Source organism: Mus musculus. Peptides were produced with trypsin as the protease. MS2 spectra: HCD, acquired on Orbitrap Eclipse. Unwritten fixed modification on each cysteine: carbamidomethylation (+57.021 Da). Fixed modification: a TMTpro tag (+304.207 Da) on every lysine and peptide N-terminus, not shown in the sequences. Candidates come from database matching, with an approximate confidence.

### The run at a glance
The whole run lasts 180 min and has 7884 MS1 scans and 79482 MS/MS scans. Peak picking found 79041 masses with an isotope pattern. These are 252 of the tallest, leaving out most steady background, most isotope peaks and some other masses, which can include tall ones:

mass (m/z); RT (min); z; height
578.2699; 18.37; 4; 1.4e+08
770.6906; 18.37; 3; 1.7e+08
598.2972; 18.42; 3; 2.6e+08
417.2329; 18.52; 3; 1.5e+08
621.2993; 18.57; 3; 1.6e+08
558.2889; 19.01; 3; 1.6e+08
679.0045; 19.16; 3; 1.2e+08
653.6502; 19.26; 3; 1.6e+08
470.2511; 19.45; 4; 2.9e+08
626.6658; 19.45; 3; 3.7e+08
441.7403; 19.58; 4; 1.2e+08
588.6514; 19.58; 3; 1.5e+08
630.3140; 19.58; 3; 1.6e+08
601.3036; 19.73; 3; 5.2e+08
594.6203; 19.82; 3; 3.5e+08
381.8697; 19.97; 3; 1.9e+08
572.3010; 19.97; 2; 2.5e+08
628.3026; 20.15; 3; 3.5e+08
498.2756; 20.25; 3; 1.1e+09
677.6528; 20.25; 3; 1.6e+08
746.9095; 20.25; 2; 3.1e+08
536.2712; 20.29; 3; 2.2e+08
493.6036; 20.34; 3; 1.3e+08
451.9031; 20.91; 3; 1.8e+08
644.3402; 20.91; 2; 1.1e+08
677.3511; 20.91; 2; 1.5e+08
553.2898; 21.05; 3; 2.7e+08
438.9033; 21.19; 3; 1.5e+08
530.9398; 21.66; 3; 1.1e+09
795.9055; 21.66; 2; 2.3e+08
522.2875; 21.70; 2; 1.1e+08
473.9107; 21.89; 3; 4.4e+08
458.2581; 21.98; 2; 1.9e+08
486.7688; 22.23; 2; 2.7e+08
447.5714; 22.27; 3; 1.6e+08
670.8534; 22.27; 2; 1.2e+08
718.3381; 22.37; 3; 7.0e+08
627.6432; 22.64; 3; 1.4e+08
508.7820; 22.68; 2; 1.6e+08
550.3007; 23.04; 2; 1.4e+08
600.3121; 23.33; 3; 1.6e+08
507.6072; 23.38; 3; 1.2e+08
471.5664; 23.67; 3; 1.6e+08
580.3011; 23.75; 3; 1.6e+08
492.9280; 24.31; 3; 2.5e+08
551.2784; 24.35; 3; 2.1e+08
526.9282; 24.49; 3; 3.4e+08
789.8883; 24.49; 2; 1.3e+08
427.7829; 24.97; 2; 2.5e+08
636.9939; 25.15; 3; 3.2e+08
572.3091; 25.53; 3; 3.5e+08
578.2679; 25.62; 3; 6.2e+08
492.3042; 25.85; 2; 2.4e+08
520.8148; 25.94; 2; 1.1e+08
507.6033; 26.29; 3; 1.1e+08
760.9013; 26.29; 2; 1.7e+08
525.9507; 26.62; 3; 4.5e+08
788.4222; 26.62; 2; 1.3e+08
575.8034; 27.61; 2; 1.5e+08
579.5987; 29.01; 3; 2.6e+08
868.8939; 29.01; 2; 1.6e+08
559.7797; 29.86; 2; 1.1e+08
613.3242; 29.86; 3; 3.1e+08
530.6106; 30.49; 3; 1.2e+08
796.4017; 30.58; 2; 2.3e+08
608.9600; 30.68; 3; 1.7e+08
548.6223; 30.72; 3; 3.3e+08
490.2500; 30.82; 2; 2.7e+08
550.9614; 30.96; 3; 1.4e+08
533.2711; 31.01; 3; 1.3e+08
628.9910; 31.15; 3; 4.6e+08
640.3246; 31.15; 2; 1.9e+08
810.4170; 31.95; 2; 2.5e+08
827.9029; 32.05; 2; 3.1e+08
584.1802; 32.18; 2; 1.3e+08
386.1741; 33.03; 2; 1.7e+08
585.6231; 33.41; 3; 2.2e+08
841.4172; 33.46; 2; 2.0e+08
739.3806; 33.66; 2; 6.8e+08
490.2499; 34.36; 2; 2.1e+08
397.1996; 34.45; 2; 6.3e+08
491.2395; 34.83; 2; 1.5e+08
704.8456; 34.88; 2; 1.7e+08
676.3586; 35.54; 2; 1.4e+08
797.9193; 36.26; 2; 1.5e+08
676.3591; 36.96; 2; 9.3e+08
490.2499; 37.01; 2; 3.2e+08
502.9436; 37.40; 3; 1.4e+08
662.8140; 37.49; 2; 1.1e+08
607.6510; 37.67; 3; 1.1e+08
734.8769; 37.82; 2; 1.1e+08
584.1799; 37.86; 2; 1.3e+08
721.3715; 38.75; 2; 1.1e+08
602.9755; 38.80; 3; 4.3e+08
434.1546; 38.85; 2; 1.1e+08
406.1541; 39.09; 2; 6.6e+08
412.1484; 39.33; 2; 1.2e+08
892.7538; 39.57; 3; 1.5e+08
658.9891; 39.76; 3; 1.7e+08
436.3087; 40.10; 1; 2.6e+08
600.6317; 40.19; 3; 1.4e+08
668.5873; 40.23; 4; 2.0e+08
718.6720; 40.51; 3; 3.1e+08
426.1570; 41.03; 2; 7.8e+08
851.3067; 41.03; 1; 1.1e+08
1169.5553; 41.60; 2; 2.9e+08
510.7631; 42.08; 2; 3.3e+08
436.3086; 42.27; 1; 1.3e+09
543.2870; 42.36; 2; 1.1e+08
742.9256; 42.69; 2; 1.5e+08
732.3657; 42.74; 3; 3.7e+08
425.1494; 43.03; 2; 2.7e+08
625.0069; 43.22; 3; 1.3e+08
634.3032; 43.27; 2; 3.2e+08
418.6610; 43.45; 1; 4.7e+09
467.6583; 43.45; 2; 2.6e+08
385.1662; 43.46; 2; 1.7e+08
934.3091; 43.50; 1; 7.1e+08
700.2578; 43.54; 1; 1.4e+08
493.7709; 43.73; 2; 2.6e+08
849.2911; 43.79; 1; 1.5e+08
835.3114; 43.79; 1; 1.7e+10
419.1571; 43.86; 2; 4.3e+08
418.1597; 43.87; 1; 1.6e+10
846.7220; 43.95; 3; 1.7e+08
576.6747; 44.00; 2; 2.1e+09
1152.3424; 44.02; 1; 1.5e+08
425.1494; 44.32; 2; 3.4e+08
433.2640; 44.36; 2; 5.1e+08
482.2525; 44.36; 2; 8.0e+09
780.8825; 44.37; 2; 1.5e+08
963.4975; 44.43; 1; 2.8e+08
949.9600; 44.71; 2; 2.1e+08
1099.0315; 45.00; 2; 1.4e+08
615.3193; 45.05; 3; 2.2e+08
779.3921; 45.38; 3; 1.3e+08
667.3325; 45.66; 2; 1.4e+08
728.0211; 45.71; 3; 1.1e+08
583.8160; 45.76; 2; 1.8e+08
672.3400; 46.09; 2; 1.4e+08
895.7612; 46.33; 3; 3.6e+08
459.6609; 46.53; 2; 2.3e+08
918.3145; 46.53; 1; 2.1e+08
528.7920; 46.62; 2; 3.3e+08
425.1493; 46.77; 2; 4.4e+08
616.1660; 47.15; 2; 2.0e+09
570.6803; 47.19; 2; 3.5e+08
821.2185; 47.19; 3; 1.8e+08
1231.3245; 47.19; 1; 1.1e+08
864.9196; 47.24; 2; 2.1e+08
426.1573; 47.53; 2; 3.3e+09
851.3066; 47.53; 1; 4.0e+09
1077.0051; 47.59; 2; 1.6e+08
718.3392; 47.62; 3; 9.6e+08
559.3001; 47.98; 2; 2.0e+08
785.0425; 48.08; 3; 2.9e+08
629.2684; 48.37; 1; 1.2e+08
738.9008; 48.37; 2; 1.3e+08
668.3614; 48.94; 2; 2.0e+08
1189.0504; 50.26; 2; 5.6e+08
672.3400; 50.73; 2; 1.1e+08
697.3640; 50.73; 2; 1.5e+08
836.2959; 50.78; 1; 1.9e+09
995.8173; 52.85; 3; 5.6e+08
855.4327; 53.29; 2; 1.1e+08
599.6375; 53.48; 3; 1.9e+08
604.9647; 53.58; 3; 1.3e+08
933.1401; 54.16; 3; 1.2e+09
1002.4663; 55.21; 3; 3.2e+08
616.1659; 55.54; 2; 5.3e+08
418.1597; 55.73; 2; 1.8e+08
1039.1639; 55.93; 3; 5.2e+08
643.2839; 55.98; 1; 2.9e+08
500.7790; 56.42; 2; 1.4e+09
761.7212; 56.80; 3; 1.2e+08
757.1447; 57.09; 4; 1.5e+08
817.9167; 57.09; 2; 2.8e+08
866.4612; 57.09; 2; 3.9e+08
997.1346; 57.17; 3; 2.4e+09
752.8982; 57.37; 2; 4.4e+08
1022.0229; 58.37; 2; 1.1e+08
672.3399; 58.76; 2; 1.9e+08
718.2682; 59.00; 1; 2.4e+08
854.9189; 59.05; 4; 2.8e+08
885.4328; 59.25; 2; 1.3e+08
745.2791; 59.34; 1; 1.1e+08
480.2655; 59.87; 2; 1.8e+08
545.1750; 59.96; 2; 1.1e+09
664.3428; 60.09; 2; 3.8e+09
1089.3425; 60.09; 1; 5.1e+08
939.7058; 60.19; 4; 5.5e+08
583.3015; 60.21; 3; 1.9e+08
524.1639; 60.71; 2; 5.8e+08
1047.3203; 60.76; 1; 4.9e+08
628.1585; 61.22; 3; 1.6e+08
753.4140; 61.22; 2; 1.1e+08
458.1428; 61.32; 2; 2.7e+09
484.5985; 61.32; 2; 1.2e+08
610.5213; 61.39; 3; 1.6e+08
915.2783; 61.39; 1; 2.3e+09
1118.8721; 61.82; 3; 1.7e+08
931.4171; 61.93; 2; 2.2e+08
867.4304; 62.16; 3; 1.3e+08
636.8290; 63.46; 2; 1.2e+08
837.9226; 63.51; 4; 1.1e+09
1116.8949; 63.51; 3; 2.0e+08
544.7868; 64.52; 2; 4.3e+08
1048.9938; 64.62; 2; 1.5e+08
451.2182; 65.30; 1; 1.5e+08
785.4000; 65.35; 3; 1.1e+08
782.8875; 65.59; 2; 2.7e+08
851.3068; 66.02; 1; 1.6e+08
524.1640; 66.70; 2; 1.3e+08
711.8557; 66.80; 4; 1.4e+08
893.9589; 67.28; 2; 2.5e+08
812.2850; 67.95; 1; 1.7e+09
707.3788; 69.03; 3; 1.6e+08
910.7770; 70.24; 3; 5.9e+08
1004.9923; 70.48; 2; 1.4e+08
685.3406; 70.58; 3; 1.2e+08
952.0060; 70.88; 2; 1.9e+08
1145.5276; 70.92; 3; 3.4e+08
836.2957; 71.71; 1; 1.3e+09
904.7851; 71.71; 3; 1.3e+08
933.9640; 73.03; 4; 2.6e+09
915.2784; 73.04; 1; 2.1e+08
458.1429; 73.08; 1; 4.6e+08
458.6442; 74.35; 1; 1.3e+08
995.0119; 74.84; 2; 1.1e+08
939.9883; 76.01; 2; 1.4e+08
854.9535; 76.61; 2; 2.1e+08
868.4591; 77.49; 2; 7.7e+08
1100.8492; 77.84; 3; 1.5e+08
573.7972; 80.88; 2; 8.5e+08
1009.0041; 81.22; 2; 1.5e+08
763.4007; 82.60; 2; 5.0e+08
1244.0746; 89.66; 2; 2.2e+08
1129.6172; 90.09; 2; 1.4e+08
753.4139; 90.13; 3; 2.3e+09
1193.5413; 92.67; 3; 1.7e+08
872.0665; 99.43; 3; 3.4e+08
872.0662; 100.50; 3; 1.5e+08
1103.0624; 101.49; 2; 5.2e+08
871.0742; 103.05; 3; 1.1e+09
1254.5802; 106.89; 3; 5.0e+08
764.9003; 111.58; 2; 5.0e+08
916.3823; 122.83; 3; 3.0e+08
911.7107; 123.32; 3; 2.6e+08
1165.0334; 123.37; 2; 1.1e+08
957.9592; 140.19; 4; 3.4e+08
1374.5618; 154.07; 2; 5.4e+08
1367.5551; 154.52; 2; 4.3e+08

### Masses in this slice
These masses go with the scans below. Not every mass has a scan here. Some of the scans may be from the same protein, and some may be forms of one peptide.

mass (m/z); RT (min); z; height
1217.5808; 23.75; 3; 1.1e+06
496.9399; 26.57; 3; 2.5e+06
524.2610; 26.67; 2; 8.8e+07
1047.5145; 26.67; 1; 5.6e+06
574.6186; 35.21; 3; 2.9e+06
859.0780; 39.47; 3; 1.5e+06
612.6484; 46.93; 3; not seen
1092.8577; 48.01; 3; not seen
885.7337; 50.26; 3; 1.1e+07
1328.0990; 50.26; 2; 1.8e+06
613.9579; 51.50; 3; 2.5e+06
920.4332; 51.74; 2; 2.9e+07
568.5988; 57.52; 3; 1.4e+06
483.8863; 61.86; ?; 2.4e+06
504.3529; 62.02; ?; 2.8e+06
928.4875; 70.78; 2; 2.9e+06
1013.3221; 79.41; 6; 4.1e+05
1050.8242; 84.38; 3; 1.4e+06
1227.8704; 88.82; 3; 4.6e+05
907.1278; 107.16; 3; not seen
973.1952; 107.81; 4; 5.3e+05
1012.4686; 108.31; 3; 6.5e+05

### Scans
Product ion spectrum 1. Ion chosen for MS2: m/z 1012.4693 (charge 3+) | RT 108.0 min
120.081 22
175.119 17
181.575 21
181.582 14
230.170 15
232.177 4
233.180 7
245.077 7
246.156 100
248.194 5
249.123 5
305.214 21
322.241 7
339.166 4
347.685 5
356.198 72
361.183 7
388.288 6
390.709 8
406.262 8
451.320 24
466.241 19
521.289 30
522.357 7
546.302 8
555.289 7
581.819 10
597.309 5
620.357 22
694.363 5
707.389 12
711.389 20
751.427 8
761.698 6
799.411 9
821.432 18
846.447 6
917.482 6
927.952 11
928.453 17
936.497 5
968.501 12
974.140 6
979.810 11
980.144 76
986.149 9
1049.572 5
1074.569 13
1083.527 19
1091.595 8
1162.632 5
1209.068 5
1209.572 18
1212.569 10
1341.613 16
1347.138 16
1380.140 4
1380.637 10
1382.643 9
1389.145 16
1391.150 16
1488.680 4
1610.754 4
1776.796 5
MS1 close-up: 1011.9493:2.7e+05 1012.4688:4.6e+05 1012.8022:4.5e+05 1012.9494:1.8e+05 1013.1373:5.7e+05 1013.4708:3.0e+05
Candidate sequences:
1. TDVSNFDEEFTGEAPTLS[Phospho]PPRDAR: 98%
Annotation:
ion	m/z
y1	175.119
y2	246.156
y3	361.183
y6	711.389
y6++	356.198
b1	406.262
b2	521.289
b3	620.357
b4	707.389
b5	821.432
b6	968.501
b7	1083.527
b8	1212.569
b9	1341.613
b10	1488.680
y5-NH3	597.309
y6-NH3	694.363
y6-NH3++	347.685
y7-H3PO4++	390.709
y10-H3PO4	1091.595
y10-H3PO4++	546.302
y11-H3PO4	1162.632
y11-H3PO4++	581.819
y17-H3PO4++	927.952
y22-H3PO4++	1209.068
precursor-H3PO4+++	979.810
int(DE)	245.077
int(FT)	249.123
int(PPRD)	466.241
F immonium	120.081
intact tag	305.214
y17-H3PO4++ isotope	928.453

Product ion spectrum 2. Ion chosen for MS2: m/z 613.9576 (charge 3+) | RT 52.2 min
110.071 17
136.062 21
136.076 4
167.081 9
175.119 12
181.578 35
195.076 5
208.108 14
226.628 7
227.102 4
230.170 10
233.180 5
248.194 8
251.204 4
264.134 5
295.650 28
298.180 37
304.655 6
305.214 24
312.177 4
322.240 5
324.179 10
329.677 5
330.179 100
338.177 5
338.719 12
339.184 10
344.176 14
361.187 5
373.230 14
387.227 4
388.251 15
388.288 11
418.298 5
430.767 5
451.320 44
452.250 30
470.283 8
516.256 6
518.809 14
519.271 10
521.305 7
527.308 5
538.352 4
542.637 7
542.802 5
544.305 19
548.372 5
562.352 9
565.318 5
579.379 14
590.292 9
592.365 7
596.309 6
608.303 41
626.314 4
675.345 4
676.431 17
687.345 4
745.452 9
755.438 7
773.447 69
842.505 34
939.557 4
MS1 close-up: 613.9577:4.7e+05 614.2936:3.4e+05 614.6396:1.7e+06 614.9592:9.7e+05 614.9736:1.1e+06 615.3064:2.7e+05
Candidate sequences:
1. M[Oxidation]SS[Phospho]PPPS[Phospho]PQK: 80%
2. M[Oxidation]S[Phospho]SPPPS[Phospho]PQK: 20%
The doubt is over which residue is modified.
Annotation (first sequence):
ion	m/z
y1	451.320
y2	579.379
y3	676.431
y3++	338.719
y6++	519.271
b1	452.250
y2-NH3	562.352
y4-H3PO4	745.452
y4-H3PO4++	373.230
y5-H3PO4	842.505
y6-H3PO4	939.557
y6-H3PO4++	470.283
y7-H3PO4++	518.809
b3-H3PO4	608.303
intact tag	305.214

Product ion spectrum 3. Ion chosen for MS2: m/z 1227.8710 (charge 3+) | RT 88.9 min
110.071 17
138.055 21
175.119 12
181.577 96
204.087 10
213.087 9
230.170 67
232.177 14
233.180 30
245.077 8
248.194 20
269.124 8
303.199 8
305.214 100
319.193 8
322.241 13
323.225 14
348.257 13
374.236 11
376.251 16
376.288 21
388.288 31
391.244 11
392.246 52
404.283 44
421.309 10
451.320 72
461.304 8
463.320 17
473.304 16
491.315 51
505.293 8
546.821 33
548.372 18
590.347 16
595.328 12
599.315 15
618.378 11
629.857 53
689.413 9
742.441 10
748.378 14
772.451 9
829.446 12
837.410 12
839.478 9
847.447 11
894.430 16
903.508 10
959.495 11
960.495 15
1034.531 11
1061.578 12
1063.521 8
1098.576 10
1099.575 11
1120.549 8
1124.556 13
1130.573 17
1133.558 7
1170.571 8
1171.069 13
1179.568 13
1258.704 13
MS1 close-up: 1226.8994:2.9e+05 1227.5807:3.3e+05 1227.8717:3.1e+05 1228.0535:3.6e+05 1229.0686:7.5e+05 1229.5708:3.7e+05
Candidate sequences:
1. VGECSGPAAVNNS[Phospho]S[Phospho]DTESVPS[Phospho]PRSEATK: 20%
2. VGECSGPAAVNNSS[Phospho]DTES[Phospho]VPS[Phospho]PRSEATK: 15%
3. VGECSGPAAVNNSS[Phospho]DT[Phospho]ESVPS[Phospho]PRSEATK: 15%
4. VGECSGPAAVNNS[Phospho]SDT[Phospho]ESVPS[Phospho]PRSEATK: 15%
5. something else: 35%
The doubt is over which residue is modified.
Annotation (first sequence):
ion	m/z
y1	451.320
y5	839.478
y7++	546.821
b1	404.283
b2	461.304
b3	590.347
b5	837.410
b6	894.430
b9	1133.558
y3-H2O++	303.199
y9-H3PO4	1258.704
y9-H3PO4++	629.857
a1	376.288
intact tag	305.214

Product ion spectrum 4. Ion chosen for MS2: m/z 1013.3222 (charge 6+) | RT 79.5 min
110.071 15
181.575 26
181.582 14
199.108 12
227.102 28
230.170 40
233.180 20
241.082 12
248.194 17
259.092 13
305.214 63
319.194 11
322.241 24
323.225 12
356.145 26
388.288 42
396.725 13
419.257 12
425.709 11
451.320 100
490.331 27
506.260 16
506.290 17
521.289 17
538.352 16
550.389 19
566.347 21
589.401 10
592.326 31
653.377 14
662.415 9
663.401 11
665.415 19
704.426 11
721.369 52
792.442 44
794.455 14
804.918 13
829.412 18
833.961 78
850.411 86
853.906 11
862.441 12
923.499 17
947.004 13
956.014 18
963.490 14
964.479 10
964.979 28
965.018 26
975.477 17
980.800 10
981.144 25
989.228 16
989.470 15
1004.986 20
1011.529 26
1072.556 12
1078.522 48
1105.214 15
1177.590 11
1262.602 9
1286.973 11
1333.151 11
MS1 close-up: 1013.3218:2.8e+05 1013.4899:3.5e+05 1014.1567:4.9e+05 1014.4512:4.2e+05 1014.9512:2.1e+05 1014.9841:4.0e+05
Candidate sequences:
1. SEAEEIDVGKPEEPEAS[Phospho]EEPPESVKSDHKEET[Phospho]EEEPEDK: 30%
2. SEAEEIDVGKPEEPEASEEPPES[Phospho]VKSDHKEET[Phospho]EEEPEDK: 20%
3. SEAEEIDVGKPEEPEASEEPPESVKS[Phospho]DHKEET[Phospho]EEEPEDK: 20%
4. SEAEEIDVGKPEEPEAS[Phospho]EEPPESVKS[Phospho]DHKEETEEEPEDK: 5%
5. something else: 25%
The doubt is over which residue is modified.
Annotation (first sequence):
ion	m/z
y1	451.320
y2	566.347
y4	792.442
y4++	396.725
b2	521.289
b3	592.326
b4	721.369
b5	850.411
b6	963.490
b7	1078.522
b8	1177.590
b10++	833.961
b12++	947.004
b13++	1011.529
y8-H3PO4	1262.602
int(PE-CO)	199.108
int(PE)	227.102
int(EE-H2O)	241.082
int(EE)	259.092
int(PEE)	356.145
int(GK)	490.331
int(VGK)	589.401
int(DVGK)	704.426
H immonium	110.071
intact tag	305.214

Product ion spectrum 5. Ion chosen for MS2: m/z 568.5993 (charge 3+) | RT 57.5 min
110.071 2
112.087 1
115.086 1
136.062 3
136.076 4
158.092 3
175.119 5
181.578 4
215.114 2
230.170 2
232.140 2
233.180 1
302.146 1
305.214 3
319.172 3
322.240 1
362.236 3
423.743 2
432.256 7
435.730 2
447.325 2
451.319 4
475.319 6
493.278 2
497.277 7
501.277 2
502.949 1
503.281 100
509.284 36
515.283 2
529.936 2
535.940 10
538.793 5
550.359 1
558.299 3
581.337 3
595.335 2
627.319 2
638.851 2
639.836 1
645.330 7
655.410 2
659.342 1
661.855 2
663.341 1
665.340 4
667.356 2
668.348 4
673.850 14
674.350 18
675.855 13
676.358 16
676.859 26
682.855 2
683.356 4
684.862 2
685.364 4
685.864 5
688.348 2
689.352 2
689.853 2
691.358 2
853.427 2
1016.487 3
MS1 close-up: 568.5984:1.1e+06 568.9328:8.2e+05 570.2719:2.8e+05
Candidate sequences:
1. GLY[Phospho]SRSGS[Phospho]LSGR: 40%
2. GLYS[Phospho]RSGS[Phospho]LSGR: 30%
3. GLY[Phospho]S[Phospho]RSGSLSGR: 15%
4. something else: 15%
The doubt is over which residue is modified.
Annotation (first sequence):
ion	m/z
y1	175.119
y2	232.140
y3	319.172
y4	432.256
b1	362.236
b2	475.319
y1-NH3	158.092
y2-NH3	215.114
y3-NH3	302.146
y5-H3PO4	501.277
y6-H3PO4	558.299
y7-H3PO4	645.330
a2	447.325
precursor-H3PO4+++	535.940
R-NH3 immonium	112.087
Y immonium	136.076
intact tag	305.214

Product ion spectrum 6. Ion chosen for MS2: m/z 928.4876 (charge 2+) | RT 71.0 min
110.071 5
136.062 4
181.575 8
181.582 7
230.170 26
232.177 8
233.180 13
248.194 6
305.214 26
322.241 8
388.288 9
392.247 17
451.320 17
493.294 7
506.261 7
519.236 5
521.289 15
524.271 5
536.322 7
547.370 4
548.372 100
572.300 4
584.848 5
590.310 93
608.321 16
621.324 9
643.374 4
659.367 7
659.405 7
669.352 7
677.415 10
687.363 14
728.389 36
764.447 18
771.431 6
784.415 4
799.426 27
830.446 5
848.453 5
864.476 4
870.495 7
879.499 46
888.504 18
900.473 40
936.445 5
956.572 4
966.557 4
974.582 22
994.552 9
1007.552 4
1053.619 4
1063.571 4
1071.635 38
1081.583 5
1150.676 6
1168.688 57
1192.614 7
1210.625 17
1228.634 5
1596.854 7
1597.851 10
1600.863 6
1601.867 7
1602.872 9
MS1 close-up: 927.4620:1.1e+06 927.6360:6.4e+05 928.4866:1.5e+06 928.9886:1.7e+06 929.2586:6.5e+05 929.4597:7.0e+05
Candidate sequences:
1. SES[Phospho]PPPLSEPK: 99%
Annotation:
ion	m/z
y1	451.320
y2	548.372
y3	677.415
y4	764.447
y6	974.582
y7	1071.635
y7++	536.322
y8	1168.688
y8++	584.848
b1	392.247
b2	521.289
y3-H2O	659.405
y6-H2O	956.572
y7-H2O	1053.619
y8-H2O	1150.676
b3-H3PO4	590.310
b4-H3PO4	687.363
b5-H3PO4	784.415
b7-H3PO4	994.552
b8-H3PO4	1081.583
b9-H3PO4	1210.625
a2	493.294
precursor-H3PO4++	879.499
int(PPLSE)	524.271
int(PPPLSE)	621.324
intact tag	305.214

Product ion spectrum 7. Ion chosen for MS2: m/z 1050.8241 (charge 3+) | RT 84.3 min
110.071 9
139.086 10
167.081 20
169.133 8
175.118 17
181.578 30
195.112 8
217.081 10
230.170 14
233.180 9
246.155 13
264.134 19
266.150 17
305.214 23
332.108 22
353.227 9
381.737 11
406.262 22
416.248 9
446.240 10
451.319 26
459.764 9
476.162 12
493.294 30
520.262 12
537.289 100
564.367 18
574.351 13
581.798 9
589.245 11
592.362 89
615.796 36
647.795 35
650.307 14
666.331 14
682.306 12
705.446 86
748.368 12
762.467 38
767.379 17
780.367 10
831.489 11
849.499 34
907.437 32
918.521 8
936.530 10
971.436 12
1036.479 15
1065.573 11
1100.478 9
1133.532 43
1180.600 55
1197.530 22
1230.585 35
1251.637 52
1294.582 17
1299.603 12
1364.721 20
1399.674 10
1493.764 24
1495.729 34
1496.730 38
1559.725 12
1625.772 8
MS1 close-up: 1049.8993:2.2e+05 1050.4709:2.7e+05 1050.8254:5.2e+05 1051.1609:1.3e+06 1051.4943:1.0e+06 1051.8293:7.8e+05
Candidate sequences:
1. TSVLGSSEDAIEPVS[Phospho]PPEGM[Oxidation]TEPGHAR: 99%
Annotation:
ion	m/z
y1	175.118
y2	246.155
y5	537.289
y6	666.331
y7	767.379
y9	971.436
y10	1100.478
y11	1197.530
y12	1294.582
y12++	647.795
b1	406.262
b2	493.294
b3	592.362
b4	705.446
b5	762.467
b6	849.499
b7	936.530
b8	1065.573
b9	1180.600
b10	1251.637
b11	1364.721
b12	1493.764
y5-NH3	520.262
y9-CH4SO	907.437
y10-CH4SO	1036.479
y11-CH4SO	1133.532
y12-CH4SO	1230.585
y12-CH4SO++	615.796
y13-H3PO4++	682.306
y15-H3PO4	1559.725
y15-H3PO4++	780.367
b3-H2O	574.351
b6-H2O	831.489
b7-H2O	918.521
a3	564.367
int(PP)	195.112
int(SE)	217.081
int(SED)	332.108
H immonium	110.071
intact tag	305.214

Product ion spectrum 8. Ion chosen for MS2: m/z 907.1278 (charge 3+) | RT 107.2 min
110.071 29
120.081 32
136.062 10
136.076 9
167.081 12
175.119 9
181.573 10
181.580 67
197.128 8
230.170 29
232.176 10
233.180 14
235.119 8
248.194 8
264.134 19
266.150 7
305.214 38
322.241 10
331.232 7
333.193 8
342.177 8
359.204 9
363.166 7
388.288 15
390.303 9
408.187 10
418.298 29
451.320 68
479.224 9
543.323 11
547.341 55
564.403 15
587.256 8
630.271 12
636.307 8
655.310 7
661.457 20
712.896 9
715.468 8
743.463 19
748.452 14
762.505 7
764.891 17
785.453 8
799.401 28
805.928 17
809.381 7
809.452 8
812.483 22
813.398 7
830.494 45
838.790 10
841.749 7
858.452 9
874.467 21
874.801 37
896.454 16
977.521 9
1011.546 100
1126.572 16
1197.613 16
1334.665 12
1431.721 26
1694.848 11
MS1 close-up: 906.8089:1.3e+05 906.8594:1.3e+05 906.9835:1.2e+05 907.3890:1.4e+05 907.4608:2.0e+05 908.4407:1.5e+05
Candidate sequences:
1. LEPVSPPS[Phospho]PPHADPELELAPSR: 99%
Annotation:
ion	m/z
y1	175.119
y3	359.204
y5	543.323
y7	785.453
y9	1011.546
y10	1126.572
y11	1197.613
y12	1334.665
y13	1431.721
y14++	764.891
b1	418.298
b2	547.341
b4	743.463
b5	830.494
y3-NH3	342.177
y15-H3PO4++	799.401
y16-H3PO4	1694.848
y17-H3PO4++	896.454
b5-H2O	812.483
b11-H3PO4++	712.896
b13-H3PO4++	805.928
a1	390.303
a4	715.468
precursor-H3PO4+++	874.467
int(PV)	197.128
int(PH)	235.119
H immonium	110.071
intact tag	305.214
precursor-H3PO4+++ isotope	874.801

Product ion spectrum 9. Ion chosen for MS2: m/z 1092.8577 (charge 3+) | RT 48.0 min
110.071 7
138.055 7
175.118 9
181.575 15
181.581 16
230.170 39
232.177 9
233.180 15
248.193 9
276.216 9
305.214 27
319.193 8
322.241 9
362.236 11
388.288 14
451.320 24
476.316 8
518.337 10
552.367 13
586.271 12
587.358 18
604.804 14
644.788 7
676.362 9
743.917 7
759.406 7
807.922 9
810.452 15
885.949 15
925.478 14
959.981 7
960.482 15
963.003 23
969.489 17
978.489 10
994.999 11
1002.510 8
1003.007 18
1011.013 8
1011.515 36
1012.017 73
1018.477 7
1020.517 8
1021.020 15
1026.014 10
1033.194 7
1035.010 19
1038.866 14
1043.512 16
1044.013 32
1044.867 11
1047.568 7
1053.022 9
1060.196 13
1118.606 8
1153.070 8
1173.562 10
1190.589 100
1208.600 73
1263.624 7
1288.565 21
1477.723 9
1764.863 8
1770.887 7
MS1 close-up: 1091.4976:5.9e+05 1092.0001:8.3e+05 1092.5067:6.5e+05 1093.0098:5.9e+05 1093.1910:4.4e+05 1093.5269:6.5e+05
Candidate sequences:
1. GRS[Phospho]CTQVDPEM[Oxidation]EEKDEETK: 85%
2. GRSCT[Phospho]QVDPEM[Oxidation]EEKDEETK: 10%
The doubt is over which residue is modified.
Annotation (first sequence):
ion	m/z
y1	451.320
y2	552.367
y4	810.452
y5	925.478
y7++	743.917
y11++	994.999
b1	362.236
b2	518.337
b8	1288.565
b8++	644.788
y11-CH4SO++	963.003
y12-H2O++	1043.512
b3-H3PO4	587.358
b8-H3PO4	1190.589
precursor-H3PO4+++	1060.196
intact tag	305.214
y12-H2O++ isotope	1044.013

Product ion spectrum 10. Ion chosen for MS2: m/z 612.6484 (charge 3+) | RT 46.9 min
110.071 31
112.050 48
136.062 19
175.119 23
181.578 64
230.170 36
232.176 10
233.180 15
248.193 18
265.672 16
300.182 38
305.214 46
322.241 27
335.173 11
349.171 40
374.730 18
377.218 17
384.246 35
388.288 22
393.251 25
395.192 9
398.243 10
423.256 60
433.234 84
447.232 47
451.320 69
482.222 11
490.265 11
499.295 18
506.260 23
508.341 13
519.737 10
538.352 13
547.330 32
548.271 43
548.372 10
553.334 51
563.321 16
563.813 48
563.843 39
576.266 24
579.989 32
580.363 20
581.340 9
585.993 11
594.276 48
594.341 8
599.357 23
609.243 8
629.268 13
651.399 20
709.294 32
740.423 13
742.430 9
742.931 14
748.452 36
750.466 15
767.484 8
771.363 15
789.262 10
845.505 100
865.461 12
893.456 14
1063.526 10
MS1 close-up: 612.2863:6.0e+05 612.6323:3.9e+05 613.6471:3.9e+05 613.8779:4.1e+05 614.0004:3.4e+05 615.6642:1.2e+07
Candidate sequences:
1. S[Phospho]RS[Phospho]PVPPAEK: 99%
Annotation:
ion	m/z
y1	451.320
y2	580.363
y3	651.399
y4	748.452
y4++	374.730
y5	845.505
y5++	423.256
b2-H3PO4++	265.672
b3-H3PO4++	349.171
b5-H3PO4	893.456
b5-H3PO4++	447.232
precursor-H3PO4+++	579.989
int(PPAE)	395.192
intact tag	305.214

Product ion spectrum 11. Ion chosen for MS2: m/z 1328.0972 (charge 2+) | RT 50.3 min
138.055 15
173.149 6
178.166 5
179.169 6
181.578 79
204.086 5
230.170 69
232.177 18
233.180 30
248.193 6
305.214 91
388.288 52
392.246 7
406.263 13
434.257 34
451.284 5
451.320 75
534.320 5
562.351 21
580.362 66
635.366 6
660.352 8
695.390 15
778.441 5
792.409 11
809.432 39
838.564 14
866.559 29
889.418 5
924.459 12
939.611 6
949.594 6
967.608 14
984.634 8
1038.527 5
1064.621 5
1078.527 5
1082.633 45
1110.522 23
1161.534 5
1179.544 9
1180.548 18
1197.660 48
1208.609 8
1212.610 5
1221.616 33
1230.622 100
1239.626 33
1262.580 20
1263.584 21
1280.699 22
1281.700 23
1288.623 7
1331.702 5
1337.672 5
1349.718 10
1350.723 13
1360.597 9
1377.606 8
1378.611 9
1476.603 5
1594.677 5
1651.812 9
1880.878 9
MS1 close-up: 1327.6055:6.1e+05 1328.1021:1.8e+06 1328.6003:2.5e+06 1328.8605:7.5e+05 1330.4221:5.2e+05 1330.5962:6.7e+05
Candidate sequences:
1. EKTDDT[Phospho]S[Phospho]GEDNDEK: 99%
Annotation:
ion	m/z
y1	451.320
y2	580.362
y3	695.390
y4	809.432
y5	924.459
y7	1110.522
b1	434.257
b2	866.559
b3	967.608
b4	1082.633
b5	1197.660
y2-H2O	562.351
y4-NH3	792.409
y8-H3PO4	1179.544
b3-H2O	949.594
b4-H2O	1064.621
b6-H3PO4	1280.699
a1	406.263
a2	838.564
a3	939.611
intact tag	305.214
b6-H3PO4 isotope	1281.700

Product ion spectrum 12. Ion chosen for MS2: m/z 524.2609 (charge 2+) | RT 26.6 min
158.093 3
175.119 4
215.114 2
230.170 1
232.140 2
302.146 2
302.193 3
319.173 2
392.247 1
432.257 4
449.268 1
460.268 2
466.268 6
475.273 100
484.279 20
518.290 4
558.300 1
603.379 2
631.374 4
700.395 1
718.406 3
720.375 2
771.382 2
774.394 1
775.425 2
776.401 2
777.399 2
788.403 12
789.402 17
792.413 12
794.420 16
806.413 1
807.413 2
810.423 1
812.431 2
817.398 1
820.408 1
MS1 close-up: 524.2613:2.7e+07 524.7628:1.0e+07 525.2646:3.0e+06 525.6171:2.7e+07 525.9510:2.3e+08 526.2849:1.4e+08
Candidate sequences:
1. SGS[Phospho]LSGR: 99%
Annotation:
ion	m/z
y1	175.119
y2	232.140
y3	319.173
y4	432.257
b1	392.247
b2	449.268
y1-NH3	158.093
y2-NH3	215.114
y3-NH3	302.146
y6-H3PO4	558.300
b3-H3PO4	518.290
b4-H3PO4	631.374
b5-H3PO4	718.406
b6-H3PO4	775.425
precursor-H3PO4++	475.273

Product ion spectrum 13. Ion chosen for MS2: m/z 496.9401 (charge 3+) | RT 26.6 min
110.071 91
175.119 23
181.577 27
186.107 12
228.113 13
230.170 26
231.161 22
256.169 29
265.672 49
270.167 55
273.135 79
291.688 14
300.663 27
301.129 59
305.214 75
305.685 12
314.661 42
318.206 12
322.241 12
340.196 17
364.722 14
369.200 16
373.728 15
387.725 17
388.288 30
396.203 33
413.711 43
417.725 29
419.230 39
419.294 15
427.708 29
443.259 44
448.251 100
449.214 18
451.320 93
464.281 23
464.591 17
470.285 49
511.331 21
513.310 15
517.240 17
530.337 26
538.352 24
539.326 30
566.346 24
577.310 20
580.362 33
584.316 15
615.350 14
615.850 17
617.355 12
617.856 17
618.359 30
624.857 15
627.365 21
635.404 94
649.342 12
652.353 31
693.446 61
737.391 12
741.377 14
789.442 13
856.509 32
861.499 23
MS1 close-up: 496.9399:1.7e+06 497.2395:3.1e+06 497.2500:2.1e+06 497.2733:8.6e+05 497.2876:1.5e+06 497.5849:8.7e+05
Candidate sequences:
1. RS[Phospho]PEPSK: 99%
Annotation:
ion	m/z
y1	451.320
y2	538.352
y3	635.404
y3++	318.206
y5	861.499
b1++	231.161
b2++	314.661
b4++	427.708
b2-H3PO4	530.337
b2-H3PO4++	265.672
precursor-H3PO4+++	464.281
intact tag	305.214

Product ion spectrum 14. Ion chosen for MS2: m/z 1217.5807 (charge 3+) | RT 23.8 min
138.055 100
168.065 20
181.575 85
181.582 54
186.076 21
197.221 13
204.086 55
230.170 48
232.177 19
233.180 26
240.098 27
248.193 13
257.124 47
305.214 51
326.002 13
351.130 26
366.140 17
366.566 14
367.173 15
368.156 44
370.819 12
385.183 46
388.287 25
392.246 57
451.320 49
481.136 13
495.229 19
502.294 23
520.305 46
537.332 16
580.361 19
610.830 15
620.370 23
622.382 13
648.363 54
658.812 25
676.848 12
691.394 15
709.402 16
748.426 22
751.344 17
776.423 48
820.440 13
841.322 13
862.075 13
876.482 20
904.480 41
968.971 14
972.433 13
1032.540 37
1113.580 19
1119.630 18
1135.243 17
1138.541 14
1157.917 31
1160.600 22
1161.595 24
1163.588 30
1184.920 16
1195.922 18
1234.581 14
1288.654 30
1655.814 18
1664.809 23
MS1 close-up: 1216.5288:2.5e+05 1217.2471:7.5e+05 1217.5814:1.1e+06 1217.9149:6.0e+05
Candidate sequences:
1. SQQQQQQQQQQQQQQM[Oxidation]ARSS[Phospho]QEEK via the M+1 peak: 50%
2. SQQQQQQQQQQQQQQM[Oxidation]ARS[Phospho]SQEEK via the M+1 peak: 45%
The doubt is over which residue is modified.
Annotation (first sequence):
ion	m/z
y1	451.320
y2	580.361
y3	709.402
b1	392.246
b2	520.305
b3	648.363
b4	776.423
b5	904.480
b6	1032.540
b7	1160.600
b8	1288.654
y3-H2O	691.394
y4-NH3	820.440
y8-H3PO4++	610.830
b2-H2O	502.294
b11-NH3	1655.814
a3	620.370
a4	748.426
a5	876.482
int(QQQ)	385.183
intact tag	305.214
b7 isotope	1161.595

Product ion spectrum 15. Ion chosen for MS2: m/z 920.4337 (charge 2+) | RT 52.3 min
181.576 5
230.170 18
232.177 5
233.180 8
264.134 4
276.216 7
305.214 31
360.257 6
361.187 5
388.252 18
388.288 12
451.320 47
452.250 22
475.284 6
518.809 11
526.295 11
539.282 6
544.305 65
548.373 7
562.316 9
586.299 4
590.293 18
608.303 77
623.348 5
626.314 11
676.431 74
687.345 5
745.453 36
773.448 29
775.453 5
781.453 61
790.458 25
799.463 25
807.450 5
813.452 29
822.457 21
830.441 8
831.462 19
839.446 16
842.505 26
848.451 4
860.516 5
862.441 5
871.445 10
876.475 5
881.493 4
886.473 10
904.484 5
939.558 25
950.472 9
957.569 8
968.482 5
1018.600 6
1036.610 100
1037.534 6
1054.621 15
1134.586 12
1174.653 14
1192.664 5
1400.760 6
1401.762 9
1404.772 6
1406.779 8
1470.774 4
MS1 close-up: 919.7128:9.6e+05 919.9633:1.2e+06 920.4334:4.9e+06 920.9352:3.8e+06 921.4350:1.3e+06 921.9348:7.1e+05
Candidate sequences:
1. M[Oxidation]SS[Phospho]PPPS[Phospho]PQK: 99%
Annotation:
ion	m/z
y1	451.320
y3	676.431
y6	1037.534
y7	1134.586
b1	452.250
b2	539.282
y4-H3PO4	745.453
y5-H3PO4	842.505
y6-H3PO4	939.558
y7-H3PO4	1036.610
y7-H3PO4++	518.809
b2-CH4SO	475.284
b3-H3PO4	608.303
precursor-H3PO4++	871.445
intact tag	305.214

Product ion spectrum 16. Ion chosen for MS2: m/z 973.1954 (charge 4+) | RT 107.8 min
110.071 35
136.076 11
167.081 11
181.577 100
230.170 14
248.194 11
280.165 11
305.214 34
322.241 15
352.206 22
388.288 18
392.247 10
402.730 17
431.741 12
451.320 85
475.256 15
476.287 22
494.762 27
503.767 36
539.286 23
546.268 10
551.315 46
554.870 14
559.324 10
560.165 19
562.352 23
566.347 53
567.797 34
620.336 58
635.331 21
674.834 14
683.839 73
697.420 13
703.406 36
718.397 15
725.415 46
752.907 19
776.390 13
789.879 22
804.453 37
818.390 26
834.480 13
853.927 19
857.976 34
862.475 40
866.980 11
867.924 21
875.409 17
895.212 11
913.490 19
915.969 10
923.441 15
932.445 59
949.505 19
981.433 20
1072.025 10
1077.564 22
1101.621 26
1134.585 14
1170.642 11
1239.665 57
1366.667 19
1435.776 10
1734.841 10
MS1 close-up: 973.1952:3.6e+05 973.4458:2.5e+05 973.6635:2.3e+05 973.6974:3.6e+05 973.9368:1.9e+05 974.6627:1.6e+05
Candidate sequences:
1. SLGYHSGAGYS[Phospho]PDGVEPIS[Phospho]PVSS[Phospho]PSLTHDK: 90%
2. SLGYHSGAGYS[Phospho]PDGVEPIS[Phospho]PVS[Phospho]SPSLTHDK: 5%
The doubt is over which residue is modified.
Annotation (first sequence):
ion	m/z
y1	451.320
y2	566.347
y3	703.406
y3++	352.206
y4	804.453
y4++	402.730
y7	1101.621
y7++	551.315
y11++	776.390
b1	392.247
b3	562.352
b4	725.415
b5	862.475
b5++	431.741
b6	949.505
b6++	475.256
b7++	503.767
b8	1077.564
b8++	539.286
b9	1134.585
b9++	567.797
b16++	981.433
y8-H3PO4	1170.642
y14-H3PO4++	915.969
b7-H2O++	494.762
b11-H3PO4	1366.667
b11-H3PO4++	683.839
b13-H3PO4++	789.879
b14-H3PO4++	818.390
b15-H3PO4	1734.841
b15-H3PO4++	867.924
b16-H3PO4++	932.445
a4	697.420
a5	834.480
H immonium	110.071
Y immonium	136.076
intact tag	305.214

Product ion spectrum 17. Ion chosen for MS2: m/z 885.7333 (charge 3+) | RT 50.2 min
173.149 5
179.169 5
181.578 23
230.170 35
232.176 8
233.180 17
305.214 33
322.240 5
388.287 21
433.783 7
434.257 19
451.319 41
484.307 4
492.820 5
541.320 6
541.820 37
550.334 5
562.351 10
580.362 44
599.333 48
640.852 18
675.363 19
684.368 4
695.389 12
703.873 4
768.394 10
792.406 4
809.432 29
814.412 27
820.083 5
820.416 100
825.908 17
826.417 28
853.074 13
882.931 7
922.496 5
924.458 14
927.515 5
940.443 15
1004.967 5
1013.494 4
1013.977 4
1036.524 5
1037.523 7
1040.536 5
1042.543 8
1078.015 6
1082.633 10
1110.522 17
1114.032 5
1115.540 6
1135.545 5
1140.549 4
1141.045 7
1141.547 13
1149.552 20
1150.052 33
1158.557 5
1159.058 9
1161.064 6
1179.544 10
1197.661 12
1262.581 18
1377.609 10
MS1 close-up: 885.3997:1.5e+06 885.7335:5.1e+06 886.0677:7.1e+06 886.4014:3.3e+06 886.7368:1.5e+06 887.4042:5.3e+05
Same neutral mass as scan 11, at another charge and at about the same time. The peaks in common include that scan's b4, b5, y1, y2, y3, y4, y5 and y7.
Candidate sequences:
1. EKTDDT[Phospho]S[Phospho]GEDNDEK: 99%
Annotation:
ion	m/z
y1	451.319
y2	580.362
y3	695.389
y4	809.432
y5	924.458
y7	1110.522
b1	434.257
b2++	433.783
b3++	484.307
b4	1082.633
b4++	541.820
b5	1197.661
b5++	599.333
y2-H2O	562.351
y4-NH3	792.406
y8-H3PO4	1179.544
b6-H3PO4++	640.852
precursor-H3PO4+++	853.074
intact tag	305.214

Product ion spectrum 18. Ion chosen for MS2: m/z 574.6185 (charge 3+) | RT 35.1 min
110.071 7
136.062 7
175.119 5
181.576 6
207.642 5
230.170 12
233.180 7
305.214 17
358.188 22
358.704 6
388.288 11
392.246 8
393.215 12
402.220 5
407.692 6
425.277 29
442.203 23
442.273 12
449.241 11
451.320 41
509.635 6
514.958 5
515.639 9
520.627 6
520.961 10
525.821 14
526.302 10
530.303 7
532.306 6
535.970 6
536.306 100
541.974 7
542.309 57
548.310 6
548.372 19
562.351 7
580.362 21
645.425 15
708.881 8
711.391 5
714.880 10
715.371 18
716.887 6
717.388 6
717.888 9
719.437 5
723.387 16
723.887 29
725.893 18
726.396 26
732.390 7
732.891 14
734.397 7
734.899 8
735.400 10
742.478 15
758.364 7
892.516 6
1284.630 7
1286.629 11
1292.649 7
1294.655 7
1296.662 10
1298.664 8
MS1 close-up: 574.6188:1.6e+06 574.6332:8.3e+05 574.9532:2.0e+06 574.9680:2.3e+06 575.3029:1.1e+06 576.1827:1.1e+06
Candidate sequences:
1. HTGDIS[Phospho]M[Oxidation]EK: 99%
Annotation:
ion	m/z
y1	451.320
y2	580.362
b1	442.273
b4	715.371
b4++	358.188
y2-H2O	562.351
b6-H3PO4++	449.241
H immonium	110.071
intact tag	305.214

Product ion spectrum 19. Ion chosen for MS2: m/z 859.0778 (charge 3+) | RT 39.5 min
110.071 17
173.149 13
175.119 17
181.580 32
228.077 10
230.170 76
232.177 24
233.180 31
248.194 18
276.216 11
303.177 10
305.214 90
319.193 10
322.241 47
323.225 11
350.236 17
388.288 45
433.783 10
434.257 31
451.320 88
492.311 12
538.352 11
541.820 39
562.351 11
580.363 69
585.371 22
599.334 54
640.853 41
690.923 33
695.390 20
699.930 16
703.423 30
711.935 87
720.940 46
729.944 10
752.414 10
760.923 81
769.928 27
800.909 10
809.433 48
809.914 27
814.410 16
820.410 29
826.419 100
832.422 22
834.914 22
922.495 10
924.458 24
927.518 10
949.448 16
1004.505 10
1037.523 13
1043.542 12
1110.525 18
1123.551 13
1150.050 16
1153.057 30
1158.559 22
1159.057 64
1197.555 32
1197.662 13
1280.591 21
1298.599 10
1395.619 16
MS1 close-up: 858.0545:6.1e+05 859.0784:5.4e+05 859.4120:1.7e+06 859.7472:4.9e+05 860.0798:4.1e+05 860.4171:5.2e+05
Compared with scan 17, the neutral mass is about 79.97 Da lighter. Recurring here: that scan's b5, b5++, y1, y2, y3, y4, y5 and y7.
Candidate sequences:
1. EKTDDT[Phospho]SGEDNDEK: 95%
Annotation:
ion	m/z
y1	451.320
y2	580.363
y3	695.390
y4	809.433
y5	924.458
y7	1110.525
y8	1197.555
b1	434.257
b2++	433.783
b4++	541.820
b5	1197.662
b5++	599.334
y2-H2O	562.351
y9-H3PO4	1280.591
y10-H3PO4	1395.619
b6-H3PO4++	640.853
b10-H3PO4++	834.914
b12-H3PO4++	949.448
precursor-H3PO4+++	826.419
intact tag	305.214

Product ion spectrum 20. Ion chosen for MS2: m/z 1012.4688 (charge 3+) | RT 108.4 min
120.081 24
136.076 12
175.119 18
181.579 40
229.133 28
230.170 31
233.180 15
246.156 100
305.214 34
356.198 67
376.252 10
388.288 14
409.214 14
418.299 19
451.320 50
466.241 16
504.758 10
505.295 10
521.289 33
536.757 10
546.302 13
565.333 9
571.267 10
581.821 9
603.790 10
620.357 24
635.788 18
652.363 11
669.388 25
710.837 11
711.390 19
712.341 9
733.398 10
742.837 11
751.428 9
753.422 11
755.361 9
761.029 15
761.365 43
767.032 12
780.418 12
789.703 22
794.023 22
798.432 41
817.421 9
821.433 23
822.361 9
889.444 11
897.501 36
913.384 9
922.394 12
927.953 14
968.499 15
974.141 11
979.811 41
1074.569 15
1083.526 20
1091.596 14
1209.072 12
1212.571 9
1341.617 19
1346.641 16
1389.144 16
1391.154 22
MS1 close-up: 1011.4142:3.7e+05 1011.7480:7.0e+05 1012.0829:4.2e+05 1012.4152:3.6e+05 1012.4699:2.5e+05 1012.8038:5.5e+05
The same precursor as scan 1 and at about the same time. The peaks in common include that scan's b6, b7, b8, b9, y1, y2, y6 and y6++.
Candidate sequences:
1. TDVSNFDEEFTGEAPTLS[Phospho]PPRDAR: 95%
Annotation:
ion	m/z
y1	175.119
y2	246.156
y6	711.390
y6++	356.198
b2	521.289
b3	620.357
b5	821.433
b6	968.499
b7	1083.526
b8	1212.571
b9	1341.617
y7-H3PO4	780.418
y10-H3PO4	1091.596
y10-H3PO4++	546.302
y11-H3PO4++	581.821
y17-H3PO4++	927.953
y22-H3PO4++	1209.072
b22-H3PO4++	1346.641
precursor-H3PO4+++	979.811
int(PPRD)	466.241
F immonium	120.081
intact tag	305.214

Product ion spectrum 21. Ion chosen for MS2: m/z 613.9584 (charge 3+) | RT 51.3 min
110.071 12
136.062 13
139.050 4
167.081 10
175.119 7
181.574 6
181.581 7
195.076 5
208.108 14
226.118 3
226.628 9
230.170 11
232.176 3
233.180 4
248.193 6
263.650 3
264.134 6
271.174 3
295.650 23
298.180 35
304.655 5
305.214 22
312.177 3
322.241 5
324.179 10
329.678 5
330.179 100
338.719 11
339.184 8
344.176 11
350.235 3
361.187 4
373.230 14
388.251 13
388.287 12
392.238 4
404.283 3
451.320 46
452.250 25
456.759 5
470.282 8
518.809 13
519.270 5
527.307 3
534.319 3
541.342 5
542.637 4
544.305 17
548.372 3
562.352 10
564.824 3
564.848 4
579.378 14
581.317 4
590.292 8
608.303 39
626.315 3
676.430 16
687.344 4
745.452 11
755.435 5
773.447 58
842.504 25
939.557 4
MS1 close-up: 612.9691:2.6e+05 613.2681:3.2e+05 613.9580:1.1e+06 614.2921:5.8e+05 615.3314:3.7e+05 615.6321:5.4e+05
Same neutral mass as scan 15, at another charge. Recurring here: that scan's b1, y1 and y3.
Candidate sequences:
1. M[Oxidation]SS[Phospho]PPPS[Phospho]PQK: 75%
2. M[Oxidation]S[Phospho]SPPPS[Phospho]PQK: 20%
The doubt is over which residue is modified.
Annotation (first sequence):
ion	m/z
y1	451.320
y2	579.378
y3	676.430
y3++	338.719
y6++	519.270
b1	452.250
y2-NH3	562.352
y4-H3PO4	745.452
y4-H3PO4++	373.230
y5-H3PO4	842.504
y6-H3PO4	939.557
y6-H3PO4++	470.282
y7-H3PO4++	518.809
b3-H3PO4	608.303
intact tag	305.214

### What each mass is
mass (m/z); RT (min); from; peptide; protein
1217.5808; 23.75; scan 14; SQQQQQQQQQQQQQQM[Oxidation]ARSS[Phospho]QEEK via the M+1 peak (site uncertain); Ncor2
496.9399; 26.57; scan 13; RS[Phospho]PEPSK; Ncor2
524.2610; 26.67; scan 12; SGS[Phospho]LSGR; Pkn1 (or a close relative)
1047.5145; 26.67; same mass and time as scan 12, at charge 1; SGS[Phospho]LSGR; Pkn1 (or a close relative)
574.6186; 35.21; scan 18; HTGDIS[Phospho]M[Oxidation]EK; Pkn1
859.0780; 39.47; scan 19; EKTDDT[Phospho]SGEDNDEK; Ncor2
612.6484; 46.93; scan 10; S[Phospho]RS[Phospho]PVPPAEK; Ncor2
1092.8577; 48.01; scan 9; GRS[Phospho]CTQVDPEM[Oxidation]EEKDEETK (site uncertain); Fndc3a
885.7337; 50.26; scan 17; EKTDDT[Phospho]S[Phospho]GEDNDEK; Ncor2
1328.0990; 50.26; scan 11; EKTDDT[Phospho]S[Phospho]GEDNDEK; Ncor2
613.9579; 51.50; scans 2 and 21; M[Oxidation]SS[Phospho]PPPS[Phospho]PQK (site uncertain); Fndc3a
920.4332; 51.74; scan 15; M[Oxidation]SS[Phospho]PPPS[Phospho]PQK; Fndc3a
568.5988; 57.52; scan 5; GLY[Phospho]SRSGS[Phospho]LSGR (site uncertain); Pkn1
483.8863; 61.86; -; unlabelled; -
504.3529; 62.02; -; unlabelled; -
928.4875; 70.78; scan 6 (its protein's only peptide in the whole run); SES[Phospho]PPPLSEPK; Brd3 (rests on one peptide)
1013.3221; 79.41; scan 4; SEAEEIDVGKPEEPEAS[Phospho]EEPPESVKSDHKEET[Phospho]EEEPEDK (only a guess); Ncor2, if the peptide is right
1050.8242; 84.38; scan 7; TSVLGSSEDAIEPVS[Phospho]PPEGM[Oxidation]TEPGHAR; Ncor2
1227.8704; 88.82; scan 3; VGECSGPAAVNNS[Phospho]S[Phospho]DTESVPS[Phospho]PRSEATK (only a guess); Ncor2, if the peptide is right
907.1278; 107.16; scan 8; LEPVSPPS[Phospho]PPHADPELELAPSR; Ncor2
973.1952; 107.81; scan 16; SLGYHSGAGYS[Phospho]PDGVEPIS[Phospho]PVSS[Phospho]PSLTHDK (site uncertain); Ncor2
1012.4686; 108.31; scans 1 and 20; TDVSNFDEEFTGEAPTLS[Phospho]PPRDAR; Pkn1

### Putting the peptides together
- Scans 1, 5, 12, 18 and 20: 4 peptides of Serine/threonine-protein kinase N1 (Pkn1, P70268). These scans cover residues 370-381, 547-555 and 903-926 of its 946 residues. 1 of the peptides could also come from a close relative.
- Scans 2, 9, 15 and 21: 2 peptides of Fibronectin type-III domain-containing protein 3A (Fndc3a, Q8BX90). These scans cover residues 201-210 and 242-260 of its 1198 residues.
- Scans 7, 8, 10, 11, 13, 14, 16, 17 and 19: 7 peptides of Nuclear receptor corepressor 2 (Ncor2, Q9WU42). These scans cover residues 145-166, 493-516, 544-557, 1021-1030, 1994-2023 and 2160-2193 of its 2472 residues. Scans 3 and 4 may belong here too.